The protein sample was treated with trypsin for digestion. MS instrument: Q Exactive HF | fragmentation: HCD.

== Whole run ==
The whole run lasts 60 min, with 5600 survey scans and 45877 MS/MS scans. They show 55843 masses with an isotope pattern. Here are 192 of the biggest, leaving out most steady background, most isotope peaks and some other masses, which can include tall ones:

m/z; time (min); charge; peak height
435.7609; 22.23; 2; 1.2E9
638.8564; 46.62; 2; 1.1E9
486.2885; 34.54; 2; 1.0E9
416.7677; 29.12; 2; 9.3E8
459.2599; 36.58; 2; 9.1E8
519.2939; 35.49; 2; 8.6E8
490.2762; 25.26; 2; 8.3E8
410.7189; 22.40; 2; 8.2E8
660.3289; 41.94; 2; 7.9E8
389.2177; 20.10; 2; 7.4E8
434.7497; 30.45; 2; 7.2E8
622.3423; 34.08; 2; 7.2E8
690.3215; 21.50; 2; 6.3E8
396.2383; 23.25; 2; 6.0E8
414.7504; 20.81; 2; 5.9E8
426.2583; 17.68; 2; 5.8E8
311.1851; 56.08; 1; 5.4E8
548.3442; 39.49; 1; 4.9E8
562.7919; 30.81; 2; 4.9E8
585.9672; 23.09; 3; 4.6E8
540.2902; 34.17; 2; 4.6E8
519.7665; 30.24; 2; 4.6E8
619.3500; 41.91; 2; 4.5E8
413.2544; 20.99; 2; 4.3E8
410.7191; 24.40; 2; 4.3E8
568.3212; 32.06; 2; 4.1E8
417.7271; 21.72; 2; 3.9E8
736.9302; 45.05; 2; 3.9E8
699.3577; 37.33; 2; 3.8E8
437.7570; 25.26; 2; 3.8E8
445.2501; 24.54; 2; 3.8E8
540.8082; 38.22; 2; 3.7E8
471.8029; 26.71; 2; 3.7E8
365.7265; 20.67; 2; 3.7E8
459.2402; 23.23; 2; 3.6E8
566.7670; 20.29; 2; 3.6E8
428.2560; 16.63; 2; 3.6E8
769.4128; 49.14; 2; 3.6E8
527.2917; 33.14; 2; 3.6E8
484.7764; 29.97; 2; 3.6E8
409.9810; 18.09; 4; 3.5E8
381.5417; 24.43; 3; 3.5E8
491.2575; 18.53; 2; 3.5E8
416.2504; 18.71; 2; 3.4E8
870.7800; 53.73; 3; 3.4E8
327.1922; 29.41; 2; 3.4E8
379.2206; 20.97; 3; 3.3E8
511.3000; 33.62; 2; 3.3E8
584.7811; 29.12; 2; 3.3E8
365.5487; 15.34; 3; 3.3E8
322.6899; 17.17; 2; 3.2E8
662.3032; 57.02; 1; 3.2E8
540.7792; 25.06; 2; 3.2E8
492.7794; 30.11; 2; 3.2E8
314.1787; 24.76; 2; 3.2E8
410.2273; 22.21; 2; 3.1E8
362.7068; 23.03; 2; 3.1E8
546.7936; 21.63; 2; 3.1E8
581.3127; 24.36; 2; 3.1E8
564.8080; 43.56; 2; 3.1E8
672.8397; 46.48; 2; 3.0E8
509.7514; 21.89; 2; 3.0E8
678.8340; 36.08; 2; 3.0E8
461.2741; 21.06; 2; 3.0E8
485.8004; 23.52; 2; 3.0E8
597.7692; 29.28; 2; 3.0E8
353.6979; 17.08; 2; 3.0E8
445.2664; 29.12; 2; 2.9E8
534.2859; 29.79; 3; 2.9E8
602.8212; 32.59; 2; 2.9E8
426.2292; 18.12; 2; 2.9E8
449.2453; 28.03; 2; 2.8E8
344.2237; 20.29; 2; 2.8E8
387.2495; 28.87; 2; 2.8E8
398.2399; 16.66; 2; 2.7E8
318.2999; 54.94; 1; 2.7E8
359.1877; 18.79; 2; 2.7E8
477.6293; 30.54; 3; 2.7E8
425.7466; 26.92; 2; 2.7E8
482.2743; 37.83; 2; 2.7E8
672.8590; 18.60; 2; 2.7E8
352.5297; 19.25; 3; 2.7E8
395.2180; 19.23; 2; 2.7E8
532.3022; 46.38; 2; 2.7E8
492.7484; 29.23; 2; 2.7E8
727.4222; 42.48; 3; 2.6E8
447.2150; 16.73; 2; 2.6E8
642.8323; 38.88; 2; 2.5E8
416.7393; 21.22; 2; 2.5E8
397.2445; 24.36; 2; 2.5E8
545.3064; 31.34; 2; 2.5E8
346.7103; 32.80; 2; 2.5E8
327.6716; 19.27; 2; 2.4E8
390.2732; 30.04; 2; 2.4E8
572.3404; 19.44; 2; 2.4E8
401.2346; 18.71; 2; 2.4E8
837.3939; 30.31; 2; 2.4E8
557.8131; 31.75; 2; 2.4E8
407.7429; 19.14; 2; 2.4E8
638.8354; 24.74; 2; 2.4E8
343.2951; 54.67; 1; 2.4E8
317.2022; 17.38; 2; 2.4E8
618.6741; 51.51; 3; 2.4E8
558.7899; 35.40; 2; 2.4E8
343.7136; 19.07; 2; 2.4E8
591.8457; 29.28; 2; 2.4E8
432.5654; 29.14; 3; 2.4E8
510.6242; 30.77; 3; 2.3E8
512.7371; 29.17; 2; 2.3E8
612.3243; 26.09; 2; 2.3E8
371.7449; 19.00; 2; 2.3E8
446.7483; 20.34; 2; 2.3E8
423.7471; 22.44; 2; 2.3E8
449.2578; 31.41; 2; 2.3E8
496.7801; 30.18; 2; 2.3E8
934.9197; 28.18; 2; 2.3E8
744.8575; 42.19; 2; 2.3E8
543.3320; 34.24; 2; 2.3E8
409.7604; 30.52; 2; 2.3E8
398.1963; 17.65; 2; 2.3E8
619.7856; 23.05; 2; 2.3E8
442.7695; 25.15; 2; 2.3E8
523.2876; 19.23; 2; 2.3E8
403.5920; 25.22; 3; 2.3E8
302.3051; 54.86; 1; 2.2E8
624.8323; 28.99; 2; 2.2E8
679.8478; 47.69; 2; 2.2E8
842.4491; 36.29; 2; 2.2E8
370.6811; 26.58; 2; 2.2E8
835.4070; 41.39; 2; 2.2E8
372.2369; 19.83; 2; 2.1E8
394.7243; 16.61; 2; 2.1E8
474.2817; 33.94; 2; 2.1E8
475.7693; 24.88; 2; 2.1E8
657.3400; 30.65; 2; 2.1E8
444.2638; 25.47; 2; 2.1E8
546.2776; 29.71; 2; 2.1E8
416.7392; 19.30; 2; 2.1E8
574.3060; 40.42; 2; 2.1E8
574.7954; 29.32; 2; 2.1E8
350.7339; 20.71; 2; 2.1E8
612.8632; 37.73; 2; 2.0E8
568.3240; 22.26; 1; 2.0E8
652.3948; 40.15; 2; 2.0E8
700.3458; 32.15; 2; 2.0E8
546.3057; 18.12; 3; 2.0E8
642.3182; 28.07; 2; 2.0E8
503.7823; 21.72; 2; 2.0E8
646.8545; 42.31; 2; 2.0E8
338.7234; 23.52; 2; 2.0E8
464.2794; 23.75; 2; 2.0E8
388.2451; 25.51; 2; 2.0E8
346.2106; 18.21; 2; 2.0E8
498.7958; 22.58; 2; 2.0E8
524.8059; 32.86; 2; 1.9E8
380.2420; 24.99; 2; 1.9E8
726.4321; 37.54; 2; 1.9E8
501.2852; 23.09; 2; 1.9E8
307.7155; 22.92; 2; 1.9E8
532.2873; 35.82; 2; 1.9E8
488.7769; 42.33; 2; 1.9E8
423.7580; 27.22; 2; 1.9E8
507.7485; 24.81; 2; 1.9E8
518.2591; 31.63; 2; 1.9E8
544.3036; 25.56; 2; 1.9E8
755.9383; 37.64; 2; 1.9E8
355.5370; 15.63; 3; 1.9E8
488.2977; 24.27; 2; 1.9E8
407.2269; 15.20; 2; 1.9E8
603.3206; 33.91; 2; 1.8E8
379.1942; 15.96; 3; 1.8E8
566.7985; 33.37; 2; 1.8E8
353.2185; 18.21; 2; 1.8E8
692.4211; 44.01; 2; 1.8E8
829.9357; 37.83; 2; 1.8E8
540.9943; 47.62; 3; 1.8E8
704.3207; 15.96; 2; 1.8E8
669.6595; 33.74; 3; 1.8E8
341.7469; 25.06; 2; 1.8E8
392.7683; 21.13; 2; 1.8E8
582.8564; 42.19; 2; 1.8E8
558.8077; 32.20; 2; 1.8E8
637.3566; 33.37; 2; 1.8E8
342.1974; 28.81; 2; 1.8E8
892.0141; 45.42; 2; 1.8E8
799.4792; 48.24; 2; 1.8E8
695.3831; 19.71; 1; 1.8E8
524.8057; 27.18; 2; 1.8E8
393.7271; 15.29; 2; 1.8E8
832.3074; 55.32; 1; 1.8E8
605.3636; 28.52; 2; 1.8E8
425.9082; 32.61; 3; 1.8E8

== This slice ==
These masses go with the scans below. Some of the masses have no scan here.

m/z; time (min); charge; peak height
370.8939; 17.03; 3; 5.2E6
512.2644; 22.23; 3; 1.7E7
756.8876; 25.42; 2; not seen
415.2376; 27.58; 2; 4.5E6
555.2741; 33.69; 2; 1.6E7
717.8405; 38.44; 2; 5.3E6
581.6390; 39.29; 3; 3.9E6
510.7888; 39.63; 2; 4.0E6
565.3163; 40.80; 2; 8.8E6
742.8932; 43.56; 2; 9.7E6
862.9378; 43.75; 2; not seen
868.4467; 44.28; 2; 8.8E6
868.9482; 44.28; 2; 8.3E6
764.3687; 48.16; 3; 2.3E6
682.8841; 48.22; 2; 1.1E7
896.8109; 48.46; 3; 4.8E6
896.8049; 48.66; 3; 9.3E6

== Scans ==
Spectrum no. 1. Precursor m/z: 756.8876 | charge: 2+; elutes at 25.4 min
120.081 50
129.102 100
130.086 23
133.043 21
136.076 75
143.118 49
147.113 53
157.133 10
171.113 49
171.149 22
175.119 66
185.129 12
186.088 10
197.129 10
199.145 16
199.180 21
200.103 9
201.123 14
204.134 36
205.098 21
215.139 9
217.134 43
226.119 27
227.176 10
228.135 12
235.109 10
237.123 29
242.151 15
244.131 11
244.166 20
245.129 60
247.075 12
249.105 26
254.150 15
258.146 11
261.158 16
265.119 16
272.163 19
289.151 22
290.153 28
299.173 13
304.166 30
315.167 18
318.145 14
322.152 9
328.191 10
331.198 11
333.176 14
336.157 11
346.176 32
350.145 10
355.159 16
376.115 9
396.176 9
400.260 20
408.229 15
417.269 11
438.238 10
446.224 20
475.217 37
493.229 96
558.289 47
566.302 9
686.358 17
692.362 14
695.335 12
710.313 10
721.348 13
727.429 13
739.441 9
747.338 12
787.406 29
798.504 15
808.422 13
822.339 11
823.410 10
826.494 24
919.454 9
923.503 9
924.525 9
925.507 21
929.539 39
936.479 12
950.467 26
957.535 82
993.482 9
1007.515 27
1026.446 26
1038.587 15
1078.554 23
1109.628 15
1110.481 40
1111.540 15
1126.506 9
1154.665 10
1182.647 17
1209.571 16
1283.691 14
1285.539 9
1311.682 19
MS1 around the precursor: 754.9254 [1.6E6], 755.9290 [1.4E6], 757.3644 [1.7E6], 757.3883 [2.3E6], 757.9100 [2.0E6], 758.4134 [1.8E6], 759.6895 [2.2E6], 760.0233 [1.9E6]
Best match: VATYAAQLEQYQK (confidence 99%)
Peak identities: 129.102 y1-H2O; 136.076 immonium Y; 147.113 y1; 143.118 a2; 171.113 b2; 1007.515 y8; 130.086 y1-NH3; 1078.554 y9; 244.166 a3; 272.163 b3; 254.150 b3-H2O; 808.422 y6; 695.335 y5; 936.479 y7; 258.146 y2-NH3; 438.238 y3; 919.454 y7-NH3; 566.302 y4

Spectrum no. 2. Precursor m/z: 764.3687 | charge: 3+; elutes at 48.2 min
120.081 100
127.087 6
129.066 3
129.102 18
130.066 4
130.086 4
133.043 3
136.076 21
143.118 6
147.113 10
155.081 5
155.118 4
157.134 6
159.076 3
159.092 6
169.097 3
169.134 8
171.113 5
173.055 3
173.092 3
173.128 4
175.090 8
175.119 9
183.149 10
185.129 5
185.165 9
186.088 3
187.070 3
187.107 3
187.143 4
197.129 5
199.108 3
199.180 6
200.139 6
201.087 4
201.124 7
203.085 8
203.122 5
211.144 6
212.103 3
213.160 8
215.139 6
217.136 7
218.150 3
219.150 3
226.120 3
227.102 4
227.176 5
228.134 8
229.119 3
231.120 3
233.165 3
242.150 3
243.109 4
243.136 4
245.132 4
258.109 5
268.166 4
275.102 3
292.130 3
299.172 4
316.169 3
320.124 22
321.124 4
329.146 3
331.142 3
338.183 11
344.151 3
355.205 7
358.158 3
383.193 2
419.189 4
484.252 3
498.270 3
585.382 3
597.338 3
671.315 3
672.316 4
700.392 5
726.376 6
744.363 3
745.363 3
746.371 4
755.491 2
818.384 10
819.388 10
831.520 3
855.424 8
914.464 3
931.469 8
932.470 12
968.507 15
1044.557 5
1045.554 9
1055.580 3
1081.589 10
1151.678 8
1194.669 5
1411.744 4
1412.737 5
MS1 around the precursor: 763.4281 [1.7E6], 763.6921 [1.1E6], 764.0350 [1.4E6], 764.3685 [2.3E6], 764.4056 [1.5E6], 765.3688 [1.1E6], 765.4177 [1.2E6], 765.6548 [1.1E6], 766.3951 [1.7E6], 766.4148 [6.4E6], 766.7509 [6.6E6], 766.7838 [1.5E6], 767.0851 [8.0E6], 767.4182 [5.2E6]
Best match: DGFVM[Oxidation]GEGAGC[Carbamidomethyl]LILEELEHAK (confidence 90%)
Peak identities: 120.081 immonium F; 320.124 b3; 129.102 y1-H2O; 968.507 y8; 338.183 y3-NH3; 1081.589 y9; 147.113 y1; 855.424 y7; 355.205 y3; 201.124 y2-NH3; 200.139 y2-H2O; 726.376 y6; 1412.737 y12 isotope; 258.109 int. EGA; 1194.669 y10; 299.172 y5++; 130.086 y1-NH3; 1411.744 y12; 419.189 b4; 484.252 y4; 597.338 y5; 186.088 int. GAG; 218.150 y2; 292.130 a3; 133.043 immonium C(cam); 173.055 b2; 331.142 int. GC[Carbamidomethyl]L

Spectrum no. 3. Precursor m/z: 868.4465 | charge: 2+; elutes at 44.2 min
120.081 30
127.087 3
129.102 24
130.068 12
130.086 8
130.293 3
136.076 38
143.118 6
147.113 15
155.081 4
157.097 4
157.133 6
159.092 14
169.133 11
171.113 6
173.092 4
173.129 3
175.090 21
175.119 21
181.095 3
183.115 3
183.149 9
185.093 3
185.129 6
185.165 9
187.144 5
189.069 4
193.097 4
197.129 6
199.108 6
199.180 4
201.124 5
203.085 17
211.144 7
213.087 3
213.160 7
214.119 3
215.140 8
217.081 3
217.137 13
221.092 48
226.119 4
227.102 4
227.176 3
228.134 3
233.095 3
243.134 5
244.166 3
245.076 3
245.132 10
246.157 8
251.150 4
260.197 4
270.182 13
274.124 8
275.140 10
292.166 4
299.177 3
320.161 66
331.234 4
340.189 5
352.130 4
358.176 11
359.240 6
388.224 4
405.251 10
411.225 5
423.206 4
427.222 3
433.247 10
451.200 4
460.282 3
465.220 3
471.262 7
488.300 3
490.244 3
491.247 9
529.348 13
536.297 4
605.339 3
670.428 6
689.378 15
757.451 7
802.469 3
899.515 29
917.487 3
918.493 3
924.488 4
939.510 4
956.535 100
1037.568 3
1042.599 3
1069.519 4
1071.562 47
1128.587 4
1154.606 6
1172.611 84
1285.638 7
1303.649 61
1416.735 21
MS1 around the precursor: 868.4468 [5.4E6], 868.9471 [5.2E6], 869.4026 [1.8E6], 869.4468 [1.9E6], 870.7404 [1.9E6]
Best match: YGVLMTDGPLC[Carbamidomethyl]GLLAR (confidence 99%)
Peak identities: 956.535 y9; 1172.611 y11; 320.161 b3; 1303.649 y12; 221.092 b2; 1071.562 y10; 136.076 immonium Y; 899.515 y8; 129.102 int. GV-CO; 1416.735 y13; 175.119 y1; 689.378 y6; 217.137 int. LM-CO; 529.348 y5; 270.182 int. GVL; 245.132 int. LM; 433.247 b4; 405.251 a4; 183.149 int. PL-CO; 185.165 int. VL-CO; 274.124 int. LC[Carbamidomethyl]; 246.157 y2; 211.144 int. PL; 1285.638 y12-H2O; 213.160 int. VL; 359.240 y3; 171.113 int. GL; 143.118 int. GL-CO; 1154.606 y11-H2O; 157.133 int. LA-CO; 185.129 int. LA; 155.081 int. GP; 199.180 int. LL-CO; 939.510 y9-NH3; 157.097 int. GV; 292.166 a3; 193.097 a2; 227.176 int. LL; 233.095 int. MT; 802.469 y7; 127.087 int. GP-CO; 217.081 int. TD

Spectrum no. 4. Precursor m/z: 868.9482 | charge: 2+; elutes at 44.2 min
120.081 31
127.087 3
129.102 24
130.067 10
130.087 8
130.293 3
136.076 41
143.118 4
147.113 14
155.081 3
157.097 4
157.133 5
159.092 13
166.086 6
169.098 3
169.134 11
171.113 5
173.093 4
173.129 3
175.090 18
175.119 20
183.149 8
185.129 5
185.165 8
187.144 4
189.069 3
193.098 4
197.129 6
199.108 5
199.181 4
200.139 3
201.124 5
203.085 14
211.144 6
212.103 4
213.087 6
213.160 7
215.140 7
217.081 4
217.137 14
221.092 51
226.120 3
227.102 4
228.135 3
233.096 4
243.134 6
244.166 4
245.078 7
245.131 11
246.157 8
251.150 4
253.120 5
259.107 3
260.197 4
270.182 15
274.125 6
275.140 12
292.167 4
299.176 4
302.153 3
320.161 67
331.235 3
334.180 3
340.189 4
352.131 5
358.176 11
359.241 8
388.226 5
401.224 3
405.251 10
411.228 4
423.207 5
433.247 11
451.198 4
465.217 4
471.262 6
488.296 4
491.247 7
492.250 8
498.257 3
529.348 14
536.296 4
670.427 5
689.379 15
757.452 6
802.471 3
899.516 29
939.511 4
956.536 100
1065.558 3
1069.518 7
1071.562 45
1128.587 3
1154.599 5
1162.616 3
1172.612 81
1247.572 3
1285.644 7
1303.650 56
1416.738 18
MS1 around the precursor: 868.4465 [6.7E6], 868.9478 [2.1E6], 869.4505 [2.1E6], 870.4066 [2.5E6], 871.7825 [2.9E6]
Best match: YGVLMTDGPLC[Carbamidomethyl]GLLAR picked at isotope +1 (confidence 99%)
Peak identities: 956.536 y9; 1172.612 y11; 320.161 b3; 1303.650 y12; 221.092 b2; 1071.562 y10; 136.076 immonium Y; 899.516 y8; 129.102 int. GV-CO; 175.119 y1; 1416.738 y13; 270.182 int. GVL; 689.379 y6; 217.137 int. LM-CO; 529.348 y5; 203.085 b2-H2O; 433.247 b4; 245.131 int. LM; 405.251 a4; 246.157 y2; 183.149 int. PL-CO; 185.165 int. VL-CO; 359.241 y3; 213.160 int. VL; 1285.644 y12-H2O; 274.125 int. LC[Carbamidomethyl]; 211.144 int. PL; 1154.599 y11-H2O; 157.133 int. LA-CO; 171.113 int. GL; 185.129 int. LA; 143.118 int. GL-CO; 193.098 a2; 233.096 int. MT; 292.167 a3; 217.081 int. TD; 939.511 y9-NH3; 157.097 int. GV; 155.081 int. GP; 127.087 int. GP-CO; 802.471 y7; 401.224 int. GVLM; 302.153 b3-H2O

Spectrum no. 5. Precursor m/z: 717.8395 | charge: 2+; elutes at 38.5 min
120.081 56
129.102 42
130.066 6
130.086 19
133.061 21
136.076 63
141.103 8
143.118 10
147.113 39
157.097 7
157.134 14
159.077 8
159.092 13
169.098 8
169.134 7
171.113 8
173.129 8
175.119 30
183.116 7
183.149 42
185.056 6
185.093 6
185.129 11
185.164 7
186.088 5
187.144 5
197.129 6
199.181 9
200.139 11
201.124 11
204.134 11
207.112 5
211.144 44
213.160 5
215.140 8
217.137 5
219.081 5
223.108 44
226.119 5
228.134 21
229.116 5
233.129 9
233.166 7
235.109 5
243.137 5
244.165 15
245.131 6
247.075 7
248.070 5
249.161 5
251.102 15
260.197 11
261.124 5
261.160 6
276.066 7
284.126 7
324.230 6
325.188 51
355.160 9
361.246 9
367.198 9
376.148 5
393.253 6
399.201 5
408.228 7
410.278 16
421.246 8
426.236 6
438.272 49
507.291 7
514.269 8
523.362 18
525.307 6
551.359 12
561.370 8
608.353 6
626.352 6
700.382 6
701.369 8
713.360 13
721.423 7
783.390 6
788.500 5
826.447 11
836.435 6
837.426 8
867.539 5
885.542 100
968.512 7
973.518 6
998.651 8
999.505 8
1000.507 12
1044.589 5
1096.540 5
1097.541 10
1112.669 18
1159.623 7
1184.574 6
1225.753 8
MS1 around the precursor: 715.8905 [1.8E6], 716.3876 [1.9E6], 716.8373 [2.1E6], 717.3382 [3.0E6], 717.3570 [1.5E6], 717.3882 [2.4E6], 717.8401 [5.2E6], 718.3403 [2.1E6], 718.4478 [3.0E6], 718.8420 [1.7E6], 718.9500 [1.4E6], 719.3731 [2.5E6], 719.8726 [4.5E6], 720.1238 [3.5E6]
Best match: MDNTFLAQFYGK (confidence 99%)
Peak identities: 136.076 immonium Y; 120.081 immonium F; 129.102 y1-H2O; 147.113 y1; 130.086 y1-NH3; 713.360 y6; 204.134 y2; 826.447 y7; 367.198 y3; 514.269 y4; 247.075 b2; 973.518 y8; 219.081 a2

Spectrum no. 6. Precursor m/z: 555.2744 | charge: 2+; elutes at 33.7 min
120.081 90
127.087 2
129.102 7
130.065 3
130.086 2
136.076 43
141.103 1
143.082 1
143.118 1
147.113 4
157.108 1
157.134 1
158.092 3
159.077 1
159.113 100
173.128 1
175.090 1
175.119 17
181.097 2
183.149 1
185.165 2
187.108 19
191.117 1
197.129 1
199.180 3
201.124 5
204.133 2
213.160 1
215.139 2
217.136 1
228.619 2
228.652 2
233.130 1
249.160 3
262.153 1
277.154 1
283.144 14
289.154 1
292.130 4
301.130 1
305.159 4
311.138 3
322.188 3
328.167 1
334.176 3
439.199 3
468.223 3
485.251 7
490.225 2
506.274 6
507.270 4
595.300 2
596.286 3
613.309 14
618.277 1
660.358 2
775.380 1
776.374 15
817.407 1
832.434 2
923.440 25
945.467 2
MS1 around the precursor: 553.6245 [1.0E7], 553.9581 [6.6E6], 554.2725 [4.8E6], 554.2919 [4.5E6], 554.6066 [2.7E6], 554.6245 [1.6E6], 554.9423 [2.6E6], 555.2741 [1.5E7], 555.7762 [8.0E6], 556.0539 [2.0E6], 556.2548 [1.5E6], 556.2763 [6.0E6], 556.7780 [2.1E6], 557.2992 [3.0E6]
Best match: SVFYQYFR (confidence 99%)
Peak identities: 159.113 a2; 120.081 immonium F; 136.076 immonium Y; 923.440 y6; 187.108 b2; 175.119 y1; 776.374 y5; 613.309 y4; 283.144 int. FY-CO; 485.251 y3; 292.130 int. YQ; 305.159 y2-NH3; 311.138 int. FY; 596.286 y4-NH3; 158.092 y1-NH3; 322.188 y2; 439.199 int. FYQ; 334.176 b3; 468.223 y3-NH3; 595.300 y4-H2O; 157.108 y1-H2O

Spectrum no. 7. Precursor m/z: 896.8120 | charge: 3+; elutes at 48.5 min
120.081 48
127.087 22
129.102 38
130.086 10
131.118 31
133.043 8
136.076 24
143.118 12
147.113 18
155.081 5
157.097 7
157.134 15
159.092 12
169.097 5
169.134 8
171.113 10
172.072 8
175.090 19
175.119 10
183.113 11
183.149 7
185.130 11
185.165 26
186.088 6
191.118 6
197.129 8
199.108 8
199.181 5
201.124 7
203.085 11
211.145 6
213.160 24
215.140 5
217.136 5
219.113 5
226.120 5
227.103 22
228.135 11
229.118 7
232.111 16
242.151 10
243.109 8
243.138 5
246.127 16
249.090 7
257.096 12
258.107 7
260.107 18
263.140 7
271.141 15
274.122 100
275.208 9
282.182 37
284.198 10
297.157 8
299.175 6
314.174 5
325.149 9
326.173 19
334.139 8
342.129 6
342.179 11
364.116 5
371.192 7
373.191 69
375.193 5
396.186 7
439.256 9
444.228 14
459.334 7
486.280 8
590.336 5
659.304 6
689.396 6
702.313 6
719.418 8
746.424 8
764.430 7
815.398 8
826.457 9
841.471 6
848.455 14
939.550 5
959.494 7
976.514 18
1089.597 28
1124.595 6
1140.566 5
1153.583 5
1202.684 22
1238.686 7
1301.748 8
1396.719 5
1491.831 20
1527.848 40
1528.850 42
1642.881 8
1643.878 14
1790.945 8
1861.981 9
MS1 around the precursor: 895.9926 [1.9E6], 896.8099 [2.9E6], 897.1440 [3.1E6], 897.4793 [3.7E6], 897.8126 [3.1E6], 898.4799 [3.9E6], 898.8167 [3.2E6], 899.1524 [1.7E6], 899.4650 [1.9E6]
Best match: IC[Carbamidomethyl]VIANGVAFDPEVILQEMEALKK picked at isotope +1 (confidence 95%)
Peak identities: 274.122 b2; 373.191 b3; 120.081 immonium F; 1528.850 y13 isotope; 1527.848 y13; 129.102 y1-H2O; 1089.597 y9; 1202.684 y10; 326.173 int. PEV; 147.113 y1; 976.514 y8; 246.127 a2; 271.141 int. NGV; 444.228 int. C[Carbamidomethyl]VIA; 1643.878 y14 isotope; 848.455 y7; 228.135 int. GVA; 342.179 int. ANGV; 130.086 y1-NH3; 284.198 int. VIA; 275.208 y2; 439.256 int. PEVI; 133.043 immonium C(cam); 719.418 y6; 243.109 int. ANG; 1301.748 y11; 486.280 b4; 334.139 int. AFD; 1642.881 y14; 459.334 y4; 764.430 y13++; 959.494 y8-NH3; 371.192 int. LQE; 342.129 int. DPE; 314.174 int. EAL

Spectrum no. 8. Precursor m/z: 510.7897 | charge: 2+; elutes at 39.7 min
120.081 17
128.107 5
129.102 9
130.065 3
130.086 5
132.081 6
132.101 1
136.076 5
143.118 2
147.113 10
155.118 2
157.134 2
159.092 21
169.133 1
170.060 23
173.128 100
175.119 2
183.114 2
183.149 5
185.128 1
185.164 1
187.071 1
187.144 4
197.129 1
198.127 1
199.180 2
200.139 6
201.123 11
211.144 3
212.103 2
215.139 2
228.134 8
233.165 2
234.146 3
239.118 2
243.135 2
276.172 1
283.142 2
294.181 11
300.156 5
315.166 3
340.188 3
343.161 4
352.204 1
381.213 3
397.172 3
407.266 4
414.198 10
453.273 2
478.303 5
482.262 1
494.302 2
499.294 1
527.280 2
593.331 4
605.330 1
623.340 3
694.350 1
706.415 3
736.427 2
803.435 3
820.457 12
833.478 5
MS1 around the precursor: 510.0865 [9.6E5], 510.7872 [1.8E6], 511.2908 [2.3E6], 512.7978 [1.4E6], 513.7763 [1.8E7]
Best match: SINLDALFK (confidence 99%)
Peak identities: 173.128 a2; 120.081 immonium F; 820.457 y7; 201.123 b2; 294.181 y2; 147.113 y1; 414.198 int. NLDA; 129.102 y1-H2O; 228.134 int. IN; 200.139 int. IN-CO; 300.156 int. LDA; 130.086 y1-NH3; 478.303 y4; 593.331 y5; 343.161 int. NLD; 407.266 y3; 706.415 y6; 315.166 b3; 803.435 y7-NH3; 183.114 b2-H2O; 157.134 int. AL-CO; 185.128 int. AL; 187.071 int. DA; 276.172 y2-H2O

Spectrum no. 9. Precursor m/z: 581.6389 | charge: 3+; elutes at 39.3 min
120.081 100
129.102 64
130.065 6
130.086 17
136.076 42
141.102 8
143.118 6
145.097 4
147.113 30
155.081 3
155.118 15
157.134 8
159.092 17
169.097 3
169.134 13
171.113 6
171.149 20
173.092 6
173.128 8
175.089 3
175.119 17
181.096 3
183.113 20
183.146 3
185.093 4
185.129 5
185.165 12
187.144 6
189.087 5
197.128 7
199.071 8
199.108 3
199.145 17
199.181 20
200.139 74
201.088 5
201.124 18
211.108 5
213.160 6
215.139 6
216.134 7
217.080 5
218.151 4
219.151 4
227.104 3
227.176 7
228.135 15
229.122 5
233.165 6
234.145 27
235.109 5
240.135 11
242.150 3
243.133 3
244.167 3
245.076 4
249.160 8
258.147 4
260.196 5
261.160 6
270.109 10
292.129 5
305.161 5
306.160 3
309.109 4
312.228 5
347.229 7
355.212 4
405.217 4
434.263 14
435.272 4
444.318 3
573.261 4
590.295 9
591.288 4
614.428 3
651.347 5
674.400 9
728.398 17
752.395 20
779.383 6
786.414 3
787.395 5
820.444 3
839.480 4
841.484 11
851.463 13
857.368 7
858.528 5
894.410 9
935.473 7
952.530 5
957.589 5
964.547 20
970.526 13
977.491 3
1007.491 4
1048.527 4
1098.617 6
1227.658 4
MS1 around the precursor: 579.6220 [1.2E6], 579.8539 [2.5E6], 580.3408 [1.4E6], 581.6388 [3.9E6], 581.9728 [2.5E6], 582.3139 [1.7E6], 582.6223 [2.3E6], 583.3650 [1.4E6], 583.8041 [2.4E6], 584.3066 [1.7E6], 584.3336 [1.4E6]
Best match: NLDTAEKELFFSLSK picked at isotope +1 (confidence 99%)
Peak identities: 120.081 immonium F; 200.139 a2; 129.102 y1-H2O; 147.113 y1; 234.145 y2; 130.086 y1-NH3; 728.398 y6; 228.135 b2; 434.263 y4; 970.526 y8; 841.484 y7; 216.134 y2-H2O; 347.229 y3; 1098.617 y9; 211.108 b2-NH3; 1227.658 y10

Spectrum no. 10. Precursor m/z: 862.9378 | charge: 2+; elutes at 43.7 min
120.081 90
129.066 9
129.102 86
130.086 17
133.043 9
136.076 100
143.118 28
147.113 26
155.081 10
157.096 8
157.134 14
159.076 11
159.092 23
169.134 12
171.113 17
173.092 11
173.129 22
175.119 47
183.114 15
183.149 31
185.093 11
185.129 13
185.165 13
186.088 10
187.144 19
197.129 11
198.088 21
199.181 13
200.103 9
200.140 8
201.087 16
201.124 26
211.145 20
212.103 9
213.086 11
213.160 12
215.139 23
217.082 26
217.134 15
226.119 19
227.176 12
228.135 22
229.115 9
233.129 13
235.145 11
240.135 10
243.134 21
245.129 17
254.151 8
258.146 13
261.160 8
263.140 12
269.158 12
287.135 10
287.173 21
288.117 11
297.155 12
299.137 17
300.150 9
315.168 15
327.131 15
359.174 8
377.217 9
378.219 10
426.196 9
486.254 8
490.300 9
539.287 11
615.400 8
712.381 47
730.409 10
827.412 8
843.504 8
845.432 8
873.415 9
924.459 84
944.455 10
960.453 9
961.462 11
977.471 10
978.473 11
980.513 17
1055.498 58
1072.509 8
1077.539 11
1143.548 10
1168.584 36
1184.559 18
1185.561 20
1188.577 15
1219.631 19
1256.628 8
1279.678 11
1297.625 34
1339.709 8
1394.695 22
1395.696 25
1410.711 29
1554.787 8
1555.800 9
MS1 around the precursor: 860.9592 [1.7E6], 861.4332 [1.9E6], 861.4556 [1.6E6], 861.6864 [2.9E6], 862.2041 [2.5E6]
Best match: GTGVLEIMPDGYGFLR (confidence 99%)
Peak identities: 136.076 immonium Y; 120.081 immonium F; 924.459 y8; 1055.498 y9; 175.119 y1; 712.381 y6; 1168.584 y10; 1297.625 y11; 1410.711 y12; 198.088 b3-H2O; 287.173 a4; 315.168 b4; 258.146 int. TGV; 297.155 b4-H2O; 159.076 b2; 539.287 b6-H2O; 240.135 int. TGV-H2O; 827.412 y7

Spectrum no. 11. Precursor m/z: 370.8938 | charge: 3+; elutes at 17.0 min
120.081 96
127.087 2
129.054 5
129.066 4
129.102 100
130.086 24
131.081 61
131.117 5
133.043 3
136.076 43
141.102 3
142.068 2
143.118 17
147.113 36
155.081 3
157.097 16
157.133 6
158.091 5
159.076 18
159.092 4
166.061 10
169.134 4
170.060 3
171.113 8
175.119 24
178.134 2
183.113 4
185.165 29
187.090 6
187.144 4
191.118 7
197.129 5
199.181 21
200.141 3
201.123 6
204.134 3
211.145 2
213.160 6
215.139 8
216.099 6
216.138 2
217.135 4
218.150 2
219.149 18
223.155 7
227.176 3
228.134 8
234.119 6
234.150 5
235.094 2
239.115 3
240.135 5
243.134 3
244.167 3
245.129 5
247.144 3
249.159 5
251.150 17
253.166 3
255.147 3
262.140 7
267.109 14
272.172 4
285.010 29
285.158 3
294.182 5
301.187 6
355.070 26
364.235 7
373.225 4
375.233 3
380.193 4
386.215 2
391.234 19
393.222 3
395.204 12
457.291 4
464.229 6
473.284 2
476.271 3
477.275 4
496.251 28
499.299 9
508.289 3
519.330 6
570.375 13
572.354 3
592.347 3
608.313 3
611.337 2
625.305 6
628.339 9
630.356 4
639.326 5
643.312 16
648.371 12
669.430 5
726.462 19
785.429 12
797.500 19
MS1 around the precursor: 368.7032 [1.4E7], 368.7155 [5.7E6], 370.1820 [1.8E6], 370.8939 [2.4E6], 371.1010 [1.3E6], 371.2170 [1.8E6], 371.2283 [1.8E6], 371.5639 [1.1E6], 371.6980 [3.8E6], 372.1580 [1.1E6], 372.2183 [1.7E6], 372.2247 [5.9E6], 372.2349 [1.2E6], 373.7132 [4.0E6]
Best match: VLLHEKPFK (confidence 99%)
Peak identities: 129.102 y1-H2O; 120.081 immonium F; 147.113 y1; 185.165 a2; 130.086 y1-NH3; 391.234 y3; 648.371 y5; 785.429 y6; 395.204 int. HEK; 364.235 int. LLH; 213.160 b2; 519.330 y4; 294.182 y2; 630.356 y5-H2O; 380.193 int. LHE; 373.225 y3-H2O; 592.347 b5; 508.289 int. LHEK; 393.222 y6++

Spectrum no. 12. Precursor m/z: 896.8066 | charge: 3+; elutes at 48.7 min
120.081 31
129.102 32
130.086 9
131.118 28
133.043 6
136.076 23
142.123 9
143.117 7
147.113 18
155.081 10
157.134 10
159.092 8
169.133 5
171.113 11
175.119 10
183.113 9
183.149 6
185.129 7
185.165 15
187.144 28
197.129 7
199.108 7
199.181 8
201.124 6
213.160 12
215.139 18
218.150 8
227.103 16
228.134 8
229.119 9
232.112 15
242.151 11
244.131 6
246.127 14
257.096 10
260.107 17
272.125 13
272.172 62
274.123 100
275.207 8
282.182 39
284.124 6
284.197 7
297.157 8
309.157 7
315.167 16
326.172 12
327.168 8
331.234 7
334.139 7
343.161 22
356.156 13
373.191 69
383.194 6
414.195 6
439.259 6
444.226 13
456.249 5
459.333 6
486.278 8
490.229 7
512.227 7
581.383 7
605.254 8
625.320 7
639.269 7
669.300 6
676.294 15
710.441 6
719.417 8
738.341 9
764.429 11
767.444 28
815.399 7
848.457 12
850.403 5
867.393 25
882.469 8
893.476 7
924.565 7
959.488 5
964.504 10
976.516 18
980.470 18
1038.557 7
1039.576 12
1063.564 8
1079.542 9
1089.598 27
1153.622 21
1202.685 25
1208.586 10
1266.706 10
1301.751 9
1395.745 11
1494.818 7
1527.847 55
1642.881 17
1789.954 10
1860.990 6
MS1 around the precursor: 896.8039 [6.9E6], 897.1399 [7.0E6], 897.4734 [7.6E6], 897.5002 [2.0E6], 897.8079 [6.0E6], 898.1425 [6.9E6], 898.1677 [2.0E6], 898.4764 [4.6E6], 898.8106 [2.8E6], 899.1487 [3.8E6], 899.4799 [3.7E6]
Best match: IC[Carbamidomethyl]VIAN[Deamidated]GVAFDPEVILQEMEALKK (confidence 80%) / IC[Carbamidomethyl]VIANGVAFDPEVILQEMEALKK picked at isotope +1 (confidence 10%)
Peak identities (best match): 274.123 b2; 373.191 b3; 1527.847 y13; 129.102 y1-H2O; 120.081 immonium F; 1089.598 y9; 1202.685 y10; 343.161 int. AN[Deamidated]GV; 976.516 y8; 147.113 y1; 1642.881 y14; 246.127 a2; 272.125 int. N[Deamidated]GV; 444.226 int. C[Carbamidomethyl]VIA; 326.172 int. PEV; 848.457 y7; 764.429 y13++; 1789.954 y15; 130.086 y1-NH3; 1301.751 y11; 719.417 y6; 228.134 int. GVA; 275.207 y2; 486.278 b4; 334.139 int. AFD; 284.197 int. VIA; 459.333 y4; 133.043 immonium C(cam); 1860.990 y16; 439.259 int. PEVI; 959.488 y8-NH3

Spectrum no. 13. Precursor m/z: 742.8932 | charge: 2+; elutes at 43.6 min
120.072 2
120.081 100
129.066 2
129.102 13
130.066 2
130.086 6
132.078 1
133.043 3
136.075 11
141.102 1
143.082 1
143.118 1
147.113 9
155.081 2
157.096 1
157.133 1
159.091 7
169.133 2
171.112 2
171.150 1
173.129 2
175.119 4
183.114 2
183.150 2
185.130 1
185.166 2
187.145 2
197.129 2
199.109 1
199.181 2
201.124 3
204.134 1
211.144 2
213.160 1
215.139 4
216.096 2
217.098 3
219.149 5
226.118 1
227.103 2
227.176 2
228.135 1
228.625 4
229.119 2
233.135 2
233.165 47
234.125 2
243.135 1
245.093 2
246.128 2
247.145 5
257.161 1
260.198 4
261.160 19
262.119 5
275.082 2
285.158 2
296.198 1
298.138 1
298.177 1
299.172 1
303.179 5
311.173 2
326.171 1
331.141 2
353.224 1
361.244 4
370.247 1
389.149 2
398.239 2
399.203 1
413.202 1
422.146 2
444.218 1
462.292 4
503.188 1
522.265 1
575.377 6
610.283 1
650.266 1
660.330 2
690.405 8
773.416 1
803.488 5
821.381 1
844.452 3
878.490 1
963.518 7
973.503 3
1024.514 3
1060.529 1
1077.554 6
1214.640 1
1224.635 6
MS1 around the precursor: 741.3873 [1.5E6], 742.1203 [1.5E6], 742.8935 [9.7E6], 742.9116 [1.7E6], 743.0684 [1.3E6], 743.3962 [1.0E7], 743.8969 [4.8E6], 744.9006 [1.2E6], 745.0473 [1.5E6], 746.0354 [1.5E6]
Best match: FLFNC[Carbamidomethyl]IDLTTLK (confidence 99%)
Peak identities: 120.081 immonium F; 233.165 a2; 261.160 b2; 129.102 y1-H2O; 147.113 y1; 690.405 y6; 963.518 y8; 1224.635 y10; 1077.554 y9; 130.086 y1-NH3; 575.377 y5; 803.488 y7; 262.119 int. FN; 361.244 y3; 462.292 y4; 260.198 y2; 215.139 int. LT; 133.043 immonium C(cam); 201.124 int. ID-CO; 275.082 int. NC[Carbamidomethyl]; 187.145 int. LT-CO; 229.119 int. ID; 197.129 int. LT-H2O; 389.149 int. C[Carbamidomethyl]ID; 234.125 int. FN-CO; 1060.529 y9-NH3; 522.265 b4

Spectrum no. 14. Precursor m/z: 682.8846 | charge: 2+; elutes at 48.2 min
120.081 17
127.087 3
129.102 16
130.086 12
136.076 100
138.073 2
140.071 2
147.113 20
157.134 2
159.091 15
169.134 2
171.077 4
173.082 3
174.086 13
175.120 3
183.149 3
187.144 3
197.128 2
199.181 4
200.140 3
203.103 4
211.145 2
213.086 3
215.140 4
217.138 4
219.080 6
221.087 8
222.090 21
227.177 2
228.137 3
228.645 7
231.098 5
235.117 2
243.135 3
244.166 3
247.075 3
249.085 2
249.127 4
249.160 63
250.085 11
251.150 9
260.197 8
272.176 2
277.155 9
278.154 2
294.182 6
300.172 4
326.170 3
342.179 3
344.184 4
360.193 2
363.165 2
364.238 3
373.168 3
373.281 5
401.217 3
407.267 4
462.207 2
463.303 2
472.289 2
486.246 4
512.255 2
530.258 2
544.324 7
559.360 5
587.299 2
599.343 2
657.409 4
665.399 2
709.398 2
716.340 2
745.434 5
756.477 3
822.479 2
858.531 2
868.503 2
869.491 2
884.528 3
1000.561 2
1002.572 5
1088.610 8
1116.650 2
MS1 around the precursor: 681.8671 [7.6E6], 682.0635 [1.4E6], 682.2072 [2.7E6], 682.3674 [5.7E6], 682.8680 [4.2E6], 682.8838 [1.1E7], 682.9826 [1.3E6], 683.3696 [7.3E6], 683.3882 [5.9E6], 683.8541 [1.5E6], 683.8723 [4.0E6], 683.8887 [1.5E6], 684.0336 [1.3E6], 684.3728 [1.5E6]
Best match: YIETLWWLLK (confidence 99%)
Peak identities: 136.076 immonium Y; 249.160 a2; 147.113 y1; 129.102 y1-H2O; 159.091 immonium W; 130.086 y1-NH3; 277.155 b2; 1088.610 y8; 260.197 y2; 373.281 y3; 231.098 int. ET; 745.434 y5; 559.360 y4; 300.172 int. LW; 199.181 int. LL-CO; 203.103 int. ET-CO; 486.246 int. LWW; 215.140 int. TL; 344.184 int. IET; 326.170 int. IET-H2O; 373.168 int. WW; 401.217 int. TLW; 243.135 int. IE; 213.086 int. ET-H2O; 187.144 int. TL-CO; 227.177 int. LL; 197.128 int. TL-H2O; 587.299 int. TLWW; 858.531 y6; 530.258 int. ETLW; 272.176 int. LW-CO

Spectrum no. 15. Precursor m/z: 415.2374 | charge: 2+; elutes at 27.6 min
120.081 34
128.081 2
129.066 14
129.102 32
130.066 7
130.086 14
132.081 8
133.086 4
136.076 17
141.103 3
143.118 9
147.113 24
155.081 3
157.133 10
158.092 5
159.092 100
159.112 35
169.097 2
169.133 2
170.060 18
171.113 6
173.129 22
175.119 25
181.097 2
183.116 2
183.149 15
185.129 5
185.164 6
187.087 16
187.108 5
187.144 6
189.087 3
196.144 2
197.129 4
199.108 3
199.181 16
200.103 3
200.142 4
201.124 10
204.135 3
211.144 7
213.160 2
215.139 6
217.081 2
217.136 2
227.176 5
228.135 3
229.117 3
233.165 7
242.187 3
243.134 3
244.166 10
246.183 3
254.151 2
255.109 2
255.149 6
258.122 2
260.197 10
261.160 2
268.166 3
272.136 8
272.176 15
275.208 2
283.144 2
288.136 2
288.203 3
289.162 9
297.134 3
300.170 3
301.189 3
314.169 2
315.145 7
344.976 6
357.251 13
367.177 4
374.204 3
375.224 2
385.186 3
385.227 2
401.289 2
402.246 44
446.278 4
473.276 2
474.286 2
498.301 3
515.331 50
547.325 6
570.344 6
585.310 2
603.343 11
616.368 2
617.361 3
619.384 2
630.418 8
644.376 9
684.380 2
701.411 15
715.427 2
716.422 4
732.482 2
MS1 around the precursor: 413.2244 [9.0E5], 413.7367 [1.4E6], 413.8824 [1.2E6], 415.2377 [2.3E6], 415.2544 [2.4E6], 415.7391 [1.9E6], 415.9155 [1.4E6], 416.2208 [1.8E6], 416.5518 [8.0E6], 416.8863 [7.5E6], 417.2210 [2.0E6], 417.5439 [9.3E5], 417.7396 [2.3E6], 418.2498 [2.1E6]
Best match: GAWILNR (confidence 75%)
Peak identities: 159.092 immonium W; 515.331 y4; 402.246 y3; 175.119 y1; 701.411 y5; 129.066 b2; 289.162 y2; 272.136 y2-NH3; 315.145 b3; 158.092 y1-NH3; 498.301 y4-NH3; 297.134 b3-H2O; 684.380 y5-NH3

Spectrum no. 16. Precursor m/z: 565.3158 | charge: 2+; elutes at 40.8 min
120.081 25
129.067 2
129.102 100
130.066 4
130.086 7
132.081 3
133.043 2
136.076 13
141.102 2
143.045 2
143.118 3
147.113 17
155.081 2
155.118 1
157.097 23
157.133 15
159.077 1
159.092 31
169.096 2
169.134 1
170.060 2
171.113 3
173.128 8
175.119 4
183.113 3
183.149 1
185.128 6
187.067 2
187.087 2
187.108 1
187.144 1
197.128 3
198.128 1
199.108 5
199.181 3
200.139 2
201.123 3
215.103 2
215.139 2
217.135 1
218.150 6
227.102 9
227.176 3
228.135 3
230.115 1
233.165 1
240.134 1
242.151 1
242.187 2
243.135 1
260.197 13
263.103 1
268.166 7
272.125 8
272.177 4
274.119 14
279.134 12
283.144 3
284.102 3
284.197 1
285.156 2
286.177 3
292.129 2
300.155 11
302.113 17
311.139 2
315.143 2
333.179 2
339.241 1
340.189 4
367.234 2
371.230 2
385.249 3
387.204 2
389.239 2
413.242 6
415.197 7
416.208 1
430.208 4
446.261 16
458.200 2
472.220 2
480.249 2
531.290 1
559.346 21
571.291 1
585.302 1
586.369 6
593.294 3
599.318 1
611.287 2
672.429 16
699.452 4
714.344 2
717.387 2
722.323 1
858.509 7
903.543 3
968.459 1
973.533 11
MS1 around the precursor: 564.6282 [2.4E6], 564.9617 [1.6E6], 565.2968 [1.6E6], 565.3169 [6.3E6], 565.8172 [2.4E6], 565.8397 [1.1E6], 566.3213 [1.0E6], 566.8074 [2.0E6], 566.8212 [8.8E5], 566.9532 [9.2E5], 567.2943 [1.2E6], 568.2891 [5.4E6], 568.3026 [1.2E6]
Best match: GVDWILGEIK (confidence 99%)
Peak identities: 129.102 a2; 159.092 immonium W; 157.097 b2; 559.346 y5; 147.113 y1; 302.113 int. DW; 672.429 y6; 446.261 y4; 274.119 int. DW-CO; 260.197 y2; 300.155 int. LGE; 973.533 y8; 272.125 b3; 130.086 y1-NH3; 858.509 y7; 415.197 int. DWI; 413.242 int. ILGE; 430.208 a4; 171.113 int. LG; 227.176 int. IL; 199.181 int. IL-CO; 143.118 int. LG-CO; 215.139 int. EI-CO; 371.230 y3-H2O; 242.187 y2-H2O; 458.200 b4; 389.239 y3; 215.103 int. VD; 284.197 int. ILG; 571.291 b5; 187.108 int. VD-CO; 243.135 int. EI
Likely co-fragmented peptide: ALTVPELTQQMFDAK, 3+, precursor 564.63. Ions: 185.128 b2; 218.150 y2; 286.177 b3; 333.179 y3; 480.249 y4; 611.287 y5

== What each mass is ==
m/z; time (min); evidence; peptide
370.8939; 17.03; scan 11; VLLHEKPFK
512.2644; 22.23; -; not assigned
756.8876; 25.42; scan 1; VATYAAQLEQYQK
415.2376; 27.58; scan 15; GAWILNR (uncertain)
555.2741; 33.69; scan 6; SVFYQYFR
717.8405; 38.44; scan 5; MDNTFLAQFYGK
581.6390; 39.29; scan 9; NLDTAEKELFFSLSK picked at isotope +1
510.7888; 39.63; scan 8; SINLDALFK
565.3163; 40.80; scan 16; GVDWILGEIK
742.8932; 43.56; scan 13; FLFNC[Carbamidomethyl]IDLTTLK
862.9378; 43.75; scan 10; GTGVLEIMPDGYGFLR
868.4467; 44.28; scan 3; YGVLMTDGPLC[Carbamidomethyl]GLLAR
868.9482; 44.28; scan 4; YGVLMTDGPLC[Carbamidomethyl]GLLAR picked at isotope +1
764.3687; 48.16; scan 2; DGFVM[Oxidation]GEGAGC[Carbamidomethyl]LILEELEHAK
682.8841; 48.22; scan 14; YIETLWWLLK
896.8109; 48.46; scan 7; IC[Carbamidomethyl]VIANGVAFDPEVILQEMEALKK picked at isotope +1
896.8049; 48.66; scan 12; IC[Carbamidomethyl]VIAN[Deamidated]GVAFDPEVILQEMEALKK (uncertain)